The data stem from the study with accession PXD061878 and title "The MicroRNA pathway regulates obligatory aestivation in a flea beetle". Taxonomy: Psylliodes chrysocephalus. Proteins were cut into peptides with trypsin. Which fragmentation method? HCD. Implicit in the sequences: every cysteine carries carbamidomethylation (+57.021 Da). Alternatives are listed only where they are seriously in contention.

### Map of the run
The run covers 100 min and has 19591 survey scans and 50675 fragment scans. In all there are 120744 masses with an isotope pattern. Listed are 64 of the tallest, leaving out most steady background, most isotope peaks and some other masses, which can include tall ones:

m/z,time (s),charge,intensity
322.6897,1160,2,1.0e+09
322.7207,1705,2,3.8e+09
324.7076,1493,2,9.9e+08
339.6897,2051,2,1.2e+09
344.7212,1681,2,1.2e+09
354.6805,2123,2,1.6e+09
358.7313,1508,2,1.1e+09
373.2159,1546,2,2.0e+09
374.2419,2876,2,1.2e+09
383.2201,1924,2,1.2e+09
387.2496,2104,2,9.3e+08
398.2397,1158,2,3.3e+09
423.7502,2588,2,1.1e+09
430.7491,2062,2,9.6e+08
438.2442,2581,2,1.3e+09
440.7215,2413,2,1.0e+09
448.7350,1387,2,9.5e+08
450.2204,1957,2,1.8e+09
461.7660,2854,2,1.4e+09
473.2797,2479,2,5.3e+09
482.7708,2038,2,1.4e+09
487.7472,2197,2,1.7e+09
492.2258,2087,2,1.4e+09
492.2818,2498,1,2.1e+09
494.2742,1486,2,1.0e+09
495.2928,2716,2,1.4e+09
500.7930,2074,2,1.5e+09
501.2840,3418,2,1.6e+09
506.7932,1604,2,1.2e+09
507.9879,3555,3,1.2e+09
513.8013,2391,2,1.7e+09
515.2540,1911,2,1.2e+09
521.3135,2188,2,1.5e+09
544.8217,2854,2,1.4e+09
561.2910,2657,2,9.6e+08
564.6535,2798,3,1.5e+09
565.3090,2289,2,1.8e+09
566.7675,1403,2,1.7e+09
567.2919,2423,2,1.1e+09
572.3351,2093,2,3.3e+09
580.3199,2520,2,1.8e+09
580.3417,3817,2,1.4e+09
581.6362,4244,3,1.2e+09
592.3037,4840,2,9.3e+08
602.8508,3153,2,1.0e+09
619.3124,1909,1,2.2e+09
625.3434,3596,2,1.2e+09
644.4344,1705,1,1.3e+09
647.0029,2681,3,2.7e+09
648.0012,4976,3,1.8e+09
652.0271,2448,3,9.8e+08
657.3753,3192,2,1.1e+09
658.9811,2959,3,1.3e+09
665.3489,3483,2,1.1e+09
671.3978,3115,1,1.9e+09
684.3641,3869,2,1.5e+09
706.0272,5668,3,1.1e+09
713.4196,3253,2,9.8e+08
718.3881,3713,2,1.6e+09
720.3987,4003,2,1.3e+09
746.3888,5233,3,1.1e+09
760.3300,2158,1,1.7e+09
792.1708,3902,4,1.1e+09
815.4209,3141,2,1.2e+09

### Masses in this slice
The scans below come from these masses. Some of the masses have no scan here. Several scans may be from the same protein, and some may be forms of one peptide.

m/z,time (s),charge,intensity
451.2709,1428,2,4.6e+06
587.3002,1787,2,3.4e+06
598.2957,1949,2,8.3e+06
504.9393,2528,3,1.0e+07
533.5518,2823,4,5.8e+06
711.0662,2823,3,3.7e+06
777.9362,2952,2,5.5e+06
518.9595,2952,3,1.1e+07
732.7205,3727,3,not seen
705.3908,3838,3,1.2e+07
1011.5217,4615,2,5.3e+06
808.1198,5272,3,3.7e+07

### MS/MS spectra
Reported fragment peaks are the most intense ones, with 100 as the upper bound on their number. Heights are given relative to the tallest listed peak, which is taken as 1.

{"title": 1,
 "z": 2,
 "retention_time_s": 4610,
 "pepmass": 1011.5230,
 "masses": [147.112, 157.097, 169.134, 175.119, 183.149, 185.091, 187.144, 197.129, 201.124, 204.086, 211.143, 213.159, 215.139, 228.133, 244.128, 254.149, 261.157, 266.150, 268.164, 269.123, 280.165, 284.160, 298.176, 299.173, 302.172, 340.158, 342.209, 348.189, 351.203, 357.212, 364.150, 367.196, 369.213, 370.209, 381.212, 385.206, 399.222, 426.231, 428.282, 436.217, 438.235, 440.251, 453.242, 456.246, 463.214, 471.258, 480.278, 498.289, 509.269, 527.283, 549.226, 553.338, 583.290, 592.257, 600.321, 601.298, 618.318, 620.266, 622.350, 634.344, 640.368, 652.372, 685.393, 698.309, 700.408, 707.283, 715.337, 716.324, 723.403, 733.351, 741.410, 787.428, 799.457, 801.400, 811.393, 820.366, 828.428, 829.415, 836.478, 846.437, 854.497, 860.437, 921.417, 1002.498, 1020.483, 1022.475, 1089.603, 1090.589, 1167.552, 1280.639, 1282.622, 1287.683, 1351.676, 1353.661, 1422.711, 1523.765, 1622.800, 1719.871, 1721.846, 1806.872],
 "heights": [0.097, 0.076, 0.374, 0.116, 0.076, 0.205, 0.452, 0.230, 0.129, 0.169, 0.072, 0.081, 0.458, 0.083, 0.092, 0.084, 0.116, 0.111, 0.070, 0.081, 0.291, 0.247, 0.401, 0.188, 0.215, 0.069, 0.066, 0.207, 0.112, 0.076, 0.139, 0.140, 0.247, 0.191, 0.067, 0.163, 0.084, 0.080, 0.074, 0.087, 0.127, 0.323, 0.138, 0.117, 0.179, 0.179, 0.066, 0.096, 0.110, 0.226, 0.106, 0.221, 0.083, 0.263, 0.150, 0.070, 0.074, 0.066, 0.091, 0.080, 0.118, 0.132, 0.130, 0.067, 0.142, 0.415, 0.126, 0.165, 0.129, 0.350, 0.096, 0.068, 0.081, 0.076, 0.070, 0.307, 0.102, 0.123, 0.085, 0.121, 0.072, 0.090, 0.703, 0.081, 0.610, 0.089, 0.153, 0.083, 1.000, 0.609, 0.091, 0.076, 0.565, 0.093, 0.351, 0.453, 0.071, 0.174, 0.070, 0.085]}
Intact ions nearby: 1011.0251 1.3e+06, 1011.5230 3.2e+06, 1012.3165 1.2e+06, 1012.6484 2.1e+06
Leading candidate: TLSPVTAALFVTIDEDSNK with an M+1 precursor (confidence 99%)
From: Alanine--tRNA ligase (PSYICH_LOCUS14923, A0A9P0DFT0)
Annotation: 147.11 y1, 261.16 y2, 348.19 y3, 463.21 y4, 592.26 y5, 707.28 y6, 820.37 y7, 921.42 y8, 1020.48 y9, 1167.55 y10, 1280.64 y11, 1351.68 y12, 1422.71 y13, 1523.77 y14, 1719.87 y16, 860.44 y16++, 215.14 b2, 302.17 b3, 399.22 b4, 498.29 b5, 741.41 b8, 854.50 b9, 244.13 y2-NH3, 197.13 b2-H2O, 284.16 b3-H2O, 381.21 b4-H2O, 480.28 b5-H2O, 652.37 b7-H2O, 723.40 b8-H2O, 836.48 b9-H2O, 187.14 a2, 1002.50 parent-NH3++, 157.10 internal SP-CO, 185.09 internal SP, 201.12 internal LS, 280.17 internal LSP-H2O, 298.18 internal LSP, 357.21 internal TAAL, 369.21 internal PVTA, 385.21 internal SPVT, 440.25 internal PVTAA, 553.34 internal PVTAAL

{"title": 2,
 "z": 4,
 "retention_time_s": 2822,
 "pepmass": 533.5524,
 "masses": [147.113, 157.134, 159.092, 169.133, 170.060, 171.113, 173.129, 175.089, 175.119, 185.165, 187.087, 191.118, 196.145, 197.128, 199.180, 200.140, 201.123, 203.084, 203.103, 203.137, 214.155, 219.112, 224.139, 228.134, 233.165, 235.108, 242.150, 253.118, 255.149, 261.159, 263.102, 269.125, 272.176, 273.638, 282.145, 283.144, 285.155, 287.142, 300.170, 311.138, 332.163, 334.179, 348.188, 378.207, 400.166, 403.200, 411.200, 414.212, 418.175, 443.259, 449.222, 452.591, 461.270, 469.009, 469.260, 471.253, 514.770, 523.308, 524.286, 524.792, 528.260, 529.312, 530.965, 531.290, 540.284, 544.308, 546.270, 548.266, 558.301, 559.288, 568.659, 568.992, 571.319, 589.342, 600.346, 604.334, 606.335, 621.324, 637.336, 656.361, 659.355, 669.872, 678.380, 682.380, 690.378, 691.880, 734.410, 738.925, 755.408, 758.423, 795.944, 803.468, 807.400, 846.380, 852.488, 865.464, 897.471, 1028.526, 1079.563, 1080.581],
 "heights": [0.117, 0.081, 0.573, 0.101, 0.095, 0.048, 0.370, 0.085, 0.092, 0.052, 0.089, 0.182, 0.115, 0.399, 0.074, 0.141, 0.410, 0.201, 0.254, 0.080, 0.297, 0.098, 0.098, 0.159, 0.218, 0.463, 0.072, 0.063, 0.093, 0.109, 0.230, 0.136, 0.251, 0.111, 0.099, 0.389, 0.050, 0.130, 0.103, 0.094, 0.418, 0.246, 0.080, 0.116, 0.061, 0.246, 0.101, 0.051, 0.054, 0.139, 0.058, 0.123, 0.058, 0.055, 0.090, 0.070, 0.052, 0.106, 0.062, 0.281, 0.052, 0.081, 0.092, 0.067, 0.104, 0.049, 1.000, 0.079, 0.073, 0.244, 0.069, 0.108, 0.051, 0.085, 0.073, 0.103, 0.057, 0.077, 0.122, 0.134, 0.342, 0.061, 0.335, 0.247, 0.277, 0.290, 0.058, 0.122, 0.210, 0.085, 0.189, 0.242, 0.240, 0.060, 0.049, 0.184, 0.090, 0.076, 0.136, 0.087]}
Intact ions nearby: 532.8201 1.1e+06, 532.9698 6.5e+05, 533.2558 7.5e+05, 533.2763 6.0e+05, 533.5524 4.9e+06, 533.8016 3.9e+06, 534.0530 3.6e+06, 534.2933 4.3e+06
Leading candidate: QIWLNLGVKPSHVLPGNMK (confidence 99%)
From: Alanine--tRNA ligase (PSYICH_LOCUS14923, A0A9P0DFT0)
Annotation: 147.11 y1, 449.22 y4, 546.27 y5, 273.64 y5++, 659.36 y6, 758.42 y7, 1079.56 y10, 540.28 y10++, 604.33 y11++, 682.38 y13++, 738.93 y14++, 795.94 y15++, 530.97 y15+++, 852.49 y16++, 568.66 y16+++, 242.15 b2, 529.31 b14+++, 224.14 b2-H2O, 411.20 b3-NH3, 523.31 b4-H2O, 524.29 b4-NH3, 678.38 b12-H2O++, 214.16 a2, 269.13 internal PGN, 285.16 internal NLG, 400.17 internal PGNM, 414.21 internal WLN, 159.09 imm(W), 568.99 y16+++ 13C

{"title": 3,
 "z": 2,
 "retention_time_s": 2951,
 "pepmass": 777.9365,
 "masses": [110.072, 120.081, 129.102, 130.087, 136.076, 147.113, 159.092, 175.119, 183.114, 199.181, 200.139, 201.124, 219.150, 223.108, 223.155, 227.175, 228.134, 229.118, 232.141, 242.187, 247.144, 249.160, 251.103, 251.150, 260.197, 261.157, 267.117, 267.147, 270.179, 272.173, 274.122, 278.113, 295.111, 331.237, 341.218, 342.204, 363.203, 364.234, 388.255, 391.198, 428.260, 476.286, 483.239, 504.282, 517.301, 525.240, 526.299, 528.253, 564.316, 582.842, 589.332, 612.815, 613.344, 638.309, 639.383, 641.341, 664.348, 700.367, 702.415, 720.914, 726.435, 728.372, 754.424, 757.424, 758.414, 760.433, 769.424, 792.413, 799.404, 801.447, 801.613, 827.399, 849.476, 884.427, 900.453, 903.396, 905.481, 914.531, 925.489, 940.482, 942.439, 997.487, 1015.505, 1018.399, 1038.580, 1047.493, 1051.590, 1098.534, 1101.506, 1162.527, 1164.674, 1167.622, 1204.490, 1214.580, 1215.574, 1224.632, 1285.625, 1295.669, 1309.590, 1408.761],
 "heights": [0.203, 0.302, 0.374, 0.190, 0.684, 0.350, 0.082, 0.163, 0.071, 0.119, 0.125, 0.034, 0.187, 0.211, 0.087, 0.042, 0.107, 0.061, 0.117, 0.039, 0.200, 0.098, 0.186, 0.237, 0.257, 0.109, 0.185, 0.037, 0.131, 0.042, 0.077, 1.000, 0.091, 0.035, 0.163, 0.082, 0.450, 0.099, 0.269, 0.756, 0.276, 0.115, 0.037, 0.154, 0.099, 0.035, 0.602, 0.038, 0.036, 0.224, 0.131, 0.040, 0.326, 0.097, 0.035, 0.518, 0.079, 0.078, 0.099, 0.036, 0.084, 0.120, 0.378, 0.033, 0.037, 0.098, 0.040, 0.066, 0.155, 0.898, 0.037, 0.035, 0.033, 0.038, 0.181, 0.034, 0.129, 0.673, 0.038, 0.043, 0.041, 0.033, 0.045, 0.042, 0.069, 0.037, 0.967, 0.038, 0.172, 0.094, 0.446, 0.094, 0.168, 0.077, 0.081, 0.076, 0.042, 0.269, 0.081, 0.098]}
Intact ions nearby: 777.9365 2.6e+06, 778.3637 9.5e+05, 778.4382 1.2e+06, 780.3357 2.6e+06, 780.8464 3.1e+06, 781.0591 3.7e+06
Leading candidate: GGYIIHIGNLEGALK (confidence 99%)
From: Alanine--tRNA ligase (PSYICH_LOCUS14923, A0A9P0DFT0)
Annotation: 147.11 y1, 260.20 y2, 331.24 y3, 388.26 y4, 517.30 y5, 801.45 y8, 914.53 y9, 1051.59 y10, 526.30 y10++, 1164.67 y11, 582.84 y11++, 639.38 y12++, 720.91 y13++, 278.11 b3, 391.20 b4, 504.28 b5, 641.34 b6, 754.42 b7, 925.49 b9, 1038.58 b10, 1167.62 b11, 1224.63 b12, 1295.67 b13, 1408.76 b14, 129.10 y1-H2O, 130.09 y1-NH3, 242.19 y2-H2O, 363.20 a4, 476.29 a5, 613.34 a6, 726.44 a7, 769.42 parent-NH3++, 199.18 internal II-CO, 200.14 internal NL-CO, 223.16 internal IH-CO, 227.18 internal II, 228.13 internal NL, 251.15 internal IH, 364.23 internal IIH, 110.07 imm(H), 136.08 imm(Y)

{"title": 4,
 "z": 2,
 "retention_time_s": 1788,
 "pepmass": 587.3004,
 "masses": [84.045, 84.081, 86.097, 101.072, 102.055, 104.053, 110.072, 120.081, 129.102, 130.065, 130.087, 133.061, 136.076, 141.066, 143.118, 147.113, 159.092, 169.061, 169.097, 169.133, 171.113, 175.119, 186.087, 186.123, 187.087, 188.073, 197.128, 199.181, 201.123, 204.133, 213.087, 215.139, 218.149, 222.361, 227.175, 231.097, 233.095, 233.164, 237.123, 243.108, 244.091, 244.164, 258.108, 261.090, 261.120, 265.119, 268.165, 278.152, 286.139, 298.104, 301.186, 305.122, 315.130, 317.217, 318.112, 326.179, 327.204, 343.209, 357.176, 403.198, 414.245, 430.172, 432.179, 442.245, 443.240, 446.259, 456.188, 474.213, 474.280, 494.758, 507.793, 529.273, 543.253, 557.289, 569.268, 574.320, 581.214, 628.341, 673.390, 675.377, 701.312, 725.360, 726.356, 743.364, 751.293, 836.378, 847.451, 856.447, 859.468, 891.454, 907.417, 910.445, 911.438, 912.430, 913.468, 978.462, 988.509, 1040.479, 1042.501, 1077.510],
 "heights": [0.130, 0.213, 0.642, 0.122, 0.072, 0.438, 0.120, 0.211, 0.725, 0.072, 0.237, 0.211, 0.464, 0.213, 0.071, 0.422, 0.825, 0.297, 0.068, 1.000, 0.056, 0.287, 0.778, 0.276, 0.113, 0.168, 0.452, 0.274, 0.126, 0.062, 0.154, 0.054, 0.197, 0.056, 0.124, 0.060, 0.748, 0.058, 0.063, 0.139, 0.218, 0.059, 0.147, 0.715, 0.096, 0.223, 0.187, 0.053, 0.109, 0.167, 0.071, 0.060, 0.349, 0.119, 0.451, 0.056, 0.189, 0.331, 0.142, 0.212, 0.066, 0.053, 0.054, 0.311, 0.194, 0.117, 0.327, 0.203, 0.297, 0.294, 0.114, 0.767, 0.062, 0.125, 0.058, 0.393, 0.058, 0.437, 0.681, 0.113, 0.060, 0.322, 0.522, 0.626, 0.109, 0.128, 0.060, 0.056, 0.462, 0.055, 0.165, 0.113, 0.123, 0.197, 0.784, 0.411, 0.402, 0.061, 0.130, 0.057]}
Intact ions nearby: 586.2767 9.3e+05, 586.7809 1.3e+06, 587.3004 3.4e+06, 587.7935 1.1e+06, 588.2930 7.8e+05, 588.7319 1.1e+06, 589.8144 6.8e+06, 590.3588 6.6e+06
Leading candidate: ANEWVQEVAK (confidence 99%)
From: Alanine--tRNA ligase (PSYICH_LOCUS14923, A0A9P0DFT0)
Annotation: 147.11 y1, 218.15 y2, 317.22 y3, 446.26 y4, 574.32 y5, 673.39 y6, 859.47 y7, 988.51 y8, 494.76 y8++, 186.09 b2, 315.13 b3, 129.10 y1-H2O, 130.09 y1-NH3, 201.12 y2-NH3, 557.29 y5-NH3, 169.06 b2-NH3, 298.10 b3-NH3, 357.18 internal VQE, 430.17 internal NEW, 543.25 internal EWVQ, 84.05 imm(E-H2O), 84.08 imm(K-NH3), 101.07 imm(Q), 102.06 imm(E), 159.09 imm(W)
Looks chimeric with: MEGLDVGEPAR, charge 2, m/z 587.28; its peaks: 175.12 y1, 261.09 b2, 318.11 b3, 343.21 y3, 529.27 y5, 628.34 y6, 743.36 y7, 856.45 y8, 913.47 y9

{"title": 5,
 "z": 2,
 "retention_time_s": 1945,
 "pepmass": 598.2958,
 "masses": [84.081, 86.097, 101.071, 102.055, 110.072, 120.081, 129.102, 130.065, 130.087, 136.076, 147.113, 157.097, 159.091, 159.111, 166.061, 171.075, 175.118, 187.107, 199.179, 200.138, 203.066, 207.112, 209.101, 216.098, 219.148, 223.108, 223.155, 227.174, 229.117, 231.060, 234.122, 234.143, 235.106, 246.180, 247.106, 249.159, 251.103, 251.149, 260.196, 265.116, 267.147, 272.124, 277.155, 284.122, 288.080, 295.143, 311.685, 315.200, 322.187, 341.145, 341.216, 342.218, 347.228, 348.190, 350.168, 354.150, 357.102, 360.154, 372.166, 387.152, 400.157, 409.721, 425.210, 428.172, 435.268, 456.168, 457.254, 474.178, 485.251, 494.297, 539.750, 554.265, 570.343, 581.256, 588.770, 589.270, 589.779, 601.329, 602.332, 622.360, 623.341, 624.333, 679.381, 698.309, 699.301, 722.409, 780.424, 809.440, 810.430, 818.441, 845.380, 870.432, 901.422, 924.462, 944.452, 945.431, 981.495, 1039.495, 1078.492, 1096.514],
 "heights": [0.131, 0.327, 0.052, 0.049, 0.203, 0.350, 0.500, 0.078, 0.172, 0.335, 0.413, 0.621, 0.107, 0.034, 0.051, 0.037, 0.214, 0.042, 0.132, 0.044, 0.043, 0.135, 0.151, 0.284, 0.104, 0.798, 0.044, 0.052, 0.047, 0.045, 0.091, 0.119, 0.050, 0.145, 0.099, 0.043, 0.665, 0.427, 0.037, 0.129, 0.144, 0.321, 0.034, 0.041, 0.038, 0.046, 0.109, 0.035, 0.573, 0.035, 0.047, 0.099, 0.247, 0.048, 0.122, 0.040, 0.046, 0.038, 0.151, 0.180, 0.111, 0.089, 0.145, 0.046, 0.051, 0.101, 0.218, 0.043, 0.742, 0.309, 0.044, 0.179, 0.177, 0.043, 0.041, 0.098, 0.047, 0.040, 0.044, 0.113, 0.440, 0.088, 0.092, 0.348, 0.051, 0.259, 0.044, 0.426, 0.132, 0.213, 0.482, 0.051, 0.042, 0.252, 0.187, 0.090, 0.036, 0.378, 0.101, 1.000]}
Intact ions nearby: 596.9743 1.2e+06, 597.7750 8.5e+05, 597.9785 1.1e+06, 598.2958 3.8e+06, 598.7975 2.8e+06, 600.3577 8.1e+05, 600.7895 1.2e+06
Leading candidate: VGDDSVEFTVK (confidence 99%)
From: Alanine--tRNA ligase (PSYICH_LOCUS14923, A0A9P0DFT0)
Annotation: 147.11 y1, 246.18 y2, 347.23 y3, 494.30 y4, 623.34 y5, 722.41 y6, 809.44 y7, 924.46 y8, 1039.50 y9, 1096.51 y10, 157.10 b2, 272.12 b3, 387.15 b4, 474.18 b5, 130.09 y1-NH3, 539.75 y10-H2O++, 456.17 b5-H2O, 129.10 a2, 589.78 parent-NH3++, 348.19 internal FTV, 84.08 imm(K-NH3), 102.06 imm(E), 120.08 imm(F)

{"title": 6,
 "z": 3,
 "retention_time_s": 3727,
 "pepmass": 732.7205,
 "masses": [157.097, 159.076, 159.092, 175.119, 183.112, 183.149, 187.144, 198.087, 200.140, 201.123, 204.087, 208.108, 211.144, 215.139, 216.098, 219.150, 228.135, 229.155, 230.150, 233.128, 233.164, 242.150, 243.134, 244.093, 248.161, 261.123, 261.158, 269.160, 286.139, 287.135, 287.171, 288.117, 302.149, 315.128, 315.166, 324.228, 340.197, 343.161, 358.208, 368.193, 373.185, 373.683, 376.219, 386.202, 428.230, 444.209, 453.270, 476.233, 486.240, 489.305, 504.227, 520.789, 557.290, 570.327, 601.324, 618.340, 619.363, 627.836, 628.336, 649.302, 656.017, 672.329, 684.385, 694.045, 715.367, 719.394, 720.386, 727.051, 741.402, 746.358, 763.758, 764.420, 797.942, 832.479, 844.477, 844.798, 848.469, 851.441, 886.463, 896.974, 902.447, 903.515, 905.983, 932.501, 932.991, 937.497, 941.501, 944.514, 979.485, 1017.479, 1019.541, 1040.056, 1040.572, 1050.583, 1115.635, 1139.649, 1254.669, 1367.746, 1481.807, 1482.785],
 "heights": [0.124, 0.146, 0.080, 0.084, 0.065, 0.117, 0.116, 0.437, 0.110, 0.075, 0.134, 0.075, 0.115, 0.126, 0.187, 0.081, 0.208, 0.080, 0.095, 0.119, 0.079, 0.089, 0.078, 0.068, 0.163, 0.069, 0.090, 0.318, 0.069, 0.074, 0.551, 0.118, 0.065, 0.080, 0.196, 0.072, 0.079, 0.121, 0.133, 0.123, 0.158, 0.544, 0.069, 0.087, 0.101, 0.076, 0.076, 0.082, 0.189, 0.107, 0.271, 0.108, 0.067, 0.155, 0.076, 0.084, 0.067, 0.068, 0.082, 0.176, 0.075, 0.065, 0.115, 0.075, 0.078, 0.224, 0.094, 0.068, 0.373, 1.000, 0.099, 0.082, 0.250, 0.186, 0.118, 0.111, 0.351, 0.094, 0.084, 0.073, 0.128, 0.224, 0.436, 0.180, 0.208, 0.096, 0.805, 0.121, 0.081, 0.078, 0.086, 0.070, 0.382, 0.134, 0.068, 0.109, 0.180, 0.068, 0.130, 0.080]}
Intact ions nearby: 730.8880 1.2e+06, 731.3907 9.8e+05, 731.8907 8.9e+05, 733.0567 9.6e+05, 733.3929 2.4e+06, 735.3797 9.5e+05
Leading candidate: GTGVADTINLDVHAITELQTK (confidence 99%)
From: Alanine--tRNA ligase (PSYICH_LOCUS14923, A0A9P0DFT0)
Annotation: 248.16 y2, 376.22 y3, 489.31 y4, 618.34 y5, 719.39 y6, 832.48 y7, 903.52 y8, 1040.57 y9, 520.79 y9++, 1139.65 y10, 570.33 y10++, 1254.67 y11, 627.84 y11++, 1367.75 y12, 684.39 y12++, 1481.81 y13, 741.40 y13++, 797.94 y14++, 848.47 y15++, 905.98 y16++, 941.50 y17++, 1019.54 y19++, 159.08 b2, 216.10 b3, 315.17 b4, 386.20 b5, 715.37 b8, 230.15 y2-H2O, 358.21 y3-H2O, 601.32 y5-NH3, 896.97 y16-H2O++, 932.50 y17-H2O++, 932.99 y17-NH3++, 198.09 b3-H2O, 368.19 b5-H2O, 287.17 a4, 727.05 parent-NH3+++, 157.10 internal GV, 187.14 internal TI-CO, 200.14 internal IN-CO, 215.14 internal TI, 228.14 internal IN, 242.15 internal LQ, 243.13 internal EL, 286.14 internal VAD, 288.12 internal ADT, 343.16 internal NLD, 444.21 internal DTIN, 628.34 y11++ 13C

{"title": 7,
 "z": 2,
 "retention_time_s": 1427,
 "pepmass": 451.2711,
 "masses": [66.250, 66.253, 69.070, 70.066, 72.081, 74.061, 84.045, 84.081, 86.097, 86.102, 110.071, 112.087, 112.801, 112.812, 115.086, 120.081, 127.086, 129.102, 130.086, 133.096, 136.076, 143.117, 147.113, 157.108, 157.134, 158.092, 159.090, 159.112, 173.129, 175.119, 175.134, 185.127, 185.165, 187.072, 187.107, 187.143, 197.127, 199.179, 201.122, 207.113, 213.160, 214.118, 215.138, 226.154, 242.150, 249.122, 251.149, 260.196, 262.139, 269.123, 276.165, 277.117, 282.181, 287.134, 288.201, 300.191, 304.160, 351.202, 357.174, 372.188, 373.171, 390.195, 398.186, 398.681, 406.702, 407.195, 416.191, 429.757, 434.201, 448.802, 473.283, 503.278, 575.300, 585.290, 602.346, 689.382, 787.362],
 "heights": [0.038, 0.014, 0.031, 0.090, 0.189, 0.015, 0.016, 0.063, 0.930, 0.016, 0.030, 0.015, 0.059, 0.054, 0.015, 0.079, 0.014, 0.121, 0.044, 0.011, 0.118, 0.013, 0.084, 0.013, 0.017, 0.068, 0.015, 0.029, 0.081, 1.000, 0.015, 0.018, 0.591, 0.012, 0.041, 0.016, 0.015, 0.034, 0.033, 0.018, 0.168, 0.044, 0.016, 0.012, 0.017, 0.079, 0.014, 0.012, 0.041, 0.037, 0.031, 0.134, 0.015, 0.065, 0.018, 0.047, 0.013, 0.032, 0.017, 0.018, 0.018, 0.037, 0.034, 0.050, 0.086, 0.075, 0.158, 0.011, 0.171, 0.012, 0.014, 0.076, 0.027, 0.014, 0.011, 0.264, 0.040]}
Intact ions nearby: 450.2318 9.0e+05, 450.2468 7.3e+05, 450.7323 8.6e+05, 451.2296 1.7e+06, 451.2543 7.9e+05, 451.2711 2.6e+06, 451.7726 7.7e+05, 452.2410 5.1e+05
Leading candidate: LVSVIQDK (confidence 99%)
From: Alanine--tRNA ligase (PSYICH_LOCUS14923, A0A9P0DFT0)
Annotation: 147.11 y1, 262.14 y2, 390.20 y3, 503.28 y4, 602.35 y5, 689.38 y6, 213.16 b2, 300.19 b3, 129.10 y1-H2O, 130.09 y1-NH3, 372.19 y3-H2O, 373.17 y3-NH3, 282.18 b3-H2O, 185.17 a2, 159.11 internal VS-CO, 187.11 internal VS, 242.15 internal IQ, 357.17 internal IQD, 72.08 imm(V), 84.05 imm(Q-NH3), 84.08 imm(K-NH3), 86.10 imm(L/I)

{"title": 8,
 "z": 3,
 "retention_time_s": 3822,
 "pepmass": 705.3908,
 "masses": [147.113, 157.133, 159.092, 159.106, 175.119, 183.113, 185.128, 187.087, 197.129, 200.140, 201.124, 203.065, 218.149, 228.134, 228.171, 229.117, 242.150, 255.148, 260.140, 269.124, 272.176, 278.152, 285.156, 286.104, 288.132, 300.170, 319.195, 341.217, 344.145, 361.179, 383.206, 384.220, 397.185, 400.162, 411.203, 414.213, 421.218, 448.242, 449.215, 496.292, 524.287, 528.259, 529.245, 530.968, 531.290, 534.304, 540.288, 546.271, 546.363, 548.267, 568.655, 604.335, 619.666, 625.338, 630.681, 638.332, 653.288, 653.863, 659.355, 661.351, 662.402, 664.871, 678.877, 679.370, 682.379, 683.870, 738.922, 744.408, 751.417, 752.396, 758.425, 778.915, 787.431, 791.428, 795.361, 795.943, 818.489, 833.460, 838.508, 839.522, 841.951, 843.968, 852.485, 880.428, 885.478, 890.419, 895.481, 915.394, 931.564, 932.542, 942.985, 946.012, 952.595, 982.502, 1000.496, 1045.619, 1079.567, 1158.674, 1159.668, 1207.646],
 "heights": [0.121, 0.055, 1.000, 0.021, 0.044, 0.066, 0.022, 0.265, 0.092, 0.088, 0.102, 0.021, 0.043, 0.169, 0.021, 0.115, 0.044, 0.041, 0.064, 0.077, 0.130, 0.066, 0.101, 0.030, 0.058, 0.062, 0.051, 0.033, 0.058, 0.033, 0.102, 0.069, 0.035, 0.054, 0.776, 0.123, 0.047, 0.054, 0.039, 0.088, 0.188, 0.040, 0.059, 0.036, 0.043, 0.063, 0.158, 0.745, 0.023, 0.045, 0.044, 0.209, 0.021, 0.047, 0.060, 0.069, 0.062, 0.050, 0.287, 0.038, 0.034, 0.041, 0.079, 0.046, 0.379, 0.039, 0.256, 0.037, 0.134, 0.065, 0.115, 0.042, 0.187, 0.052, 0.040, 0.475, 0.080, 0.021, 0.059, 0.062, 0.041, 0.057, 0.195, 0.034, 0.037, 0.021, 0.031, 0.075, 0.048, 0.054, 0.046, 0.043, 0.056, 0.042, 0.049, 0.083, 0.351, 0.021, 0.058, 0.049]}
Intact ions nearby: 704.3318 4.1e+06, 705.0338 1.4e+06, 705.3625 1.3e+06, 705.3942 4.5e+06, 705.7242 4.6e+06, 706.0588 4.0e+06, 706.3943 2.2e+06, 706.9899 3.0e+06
Against scan 2, this peptide measures about 17.03 Da lighter. Shared peaks include that scan's y10, y10++, y11++, y13++, y14++, y15++, y16++ and y16+++.
Leading candidate: [Gln->pyro-Glu]-QIWLNLGVKPSHVLPGNMK (confidence 99%)
From: Alanine--tRNA ligase (PSYICH_LOCUS14923, A0A9P0DFT0)
Annotation: 147.11 y1, 278.15 y2, 449.22 y4, 546.27 y5, 659.36 y6, 758.43 y7, 895.48 y8, 448.24 y8++, 1079.57 y10, 540.29 y10++, 604.34 y11++, 653.86 y12++, 682.38 y13++, 738.92 y14++, 795.94 y15++, 852.49 y16++, 568.66 y16+++, 411.20 b3, 524.29 b4, 638.33 b5, 751.42 b6, 678.88 b12++, 529.25 y5-NH3, 787.43 y15-NH3++, 843.97 y16-NH3++, 197.13 a2, 383.21 a3, 496.29 a4, 200.14 internal LN-CO, 228.13 internal LN, 228.17 internal VK, 269.12 internal PGN, 272.18 internal IW-CO, 285.16 internal NLG, 300.17 internal IW, 341.22 internal LNL, 400.16 internal PGNM, 414.21 internal WLN, 421.22 internal PSHV, 534.30 internal PSHVL, 159.09 imm(W)

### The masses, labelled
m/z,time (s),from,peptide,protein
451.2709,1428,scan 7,LVSVIQDK,Alanine--tRNA ligase (A0A9P0DFT0)
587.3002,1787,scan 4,ANEWVQEVAK,Alanine--tRNA ligase (A0A9P0DFT0)
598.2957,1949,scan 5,VGDDSVEFTVK,Alanine--tRNA ligase (A0A9P0DFT0)
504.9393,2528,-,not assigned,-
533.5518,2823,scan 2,QIWLNLGVKPSHVLPGNMK,Alanine--tRNA ligase (A0A9P0DFT0)
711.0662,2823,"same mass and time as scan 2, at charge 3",QIWLNLGVKPSHVLPGNMK,Alanine--tRNA ligase (A0A9P0DFT0)
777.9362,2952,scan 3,GGYIIHIGNLEGALK,Alanine--tRNA ligase (A0A9P0DFT0)
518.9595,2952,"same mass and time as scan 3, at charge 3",GGYIIHIGNLEGALK,Alanine--tRNA ligase (A0A9P0DFT0)
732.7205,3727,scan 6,GTGVADTINLDVHAITELQTK,Alanine--tRNA ligase (A0A9P0DFT0)
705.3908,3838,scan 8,[Gln->pyro-Glu]-QIWLNLGVKPSHVLPGNMK,Alanine--tRNA ligase (A0A9P0DFT0)
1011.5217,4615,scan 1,TLSPVTAALFVTIDEDSNK with an M+1 precursor,Alanine--tRNA ligase (A0A9P0DFT0)
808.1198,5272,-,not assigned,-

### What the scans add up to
- Scans 1, 2, 3, 4, 5, 6, 7 and 8: 7 peptides of Alanine--tRNA ligase (PSYICH_LOCUS14923, A0A9P0DFT0). These scans cover residues 154-172, 247-254, 457-477, 554-564, 570-584, 883-901 and 919-928 of its 967 residues.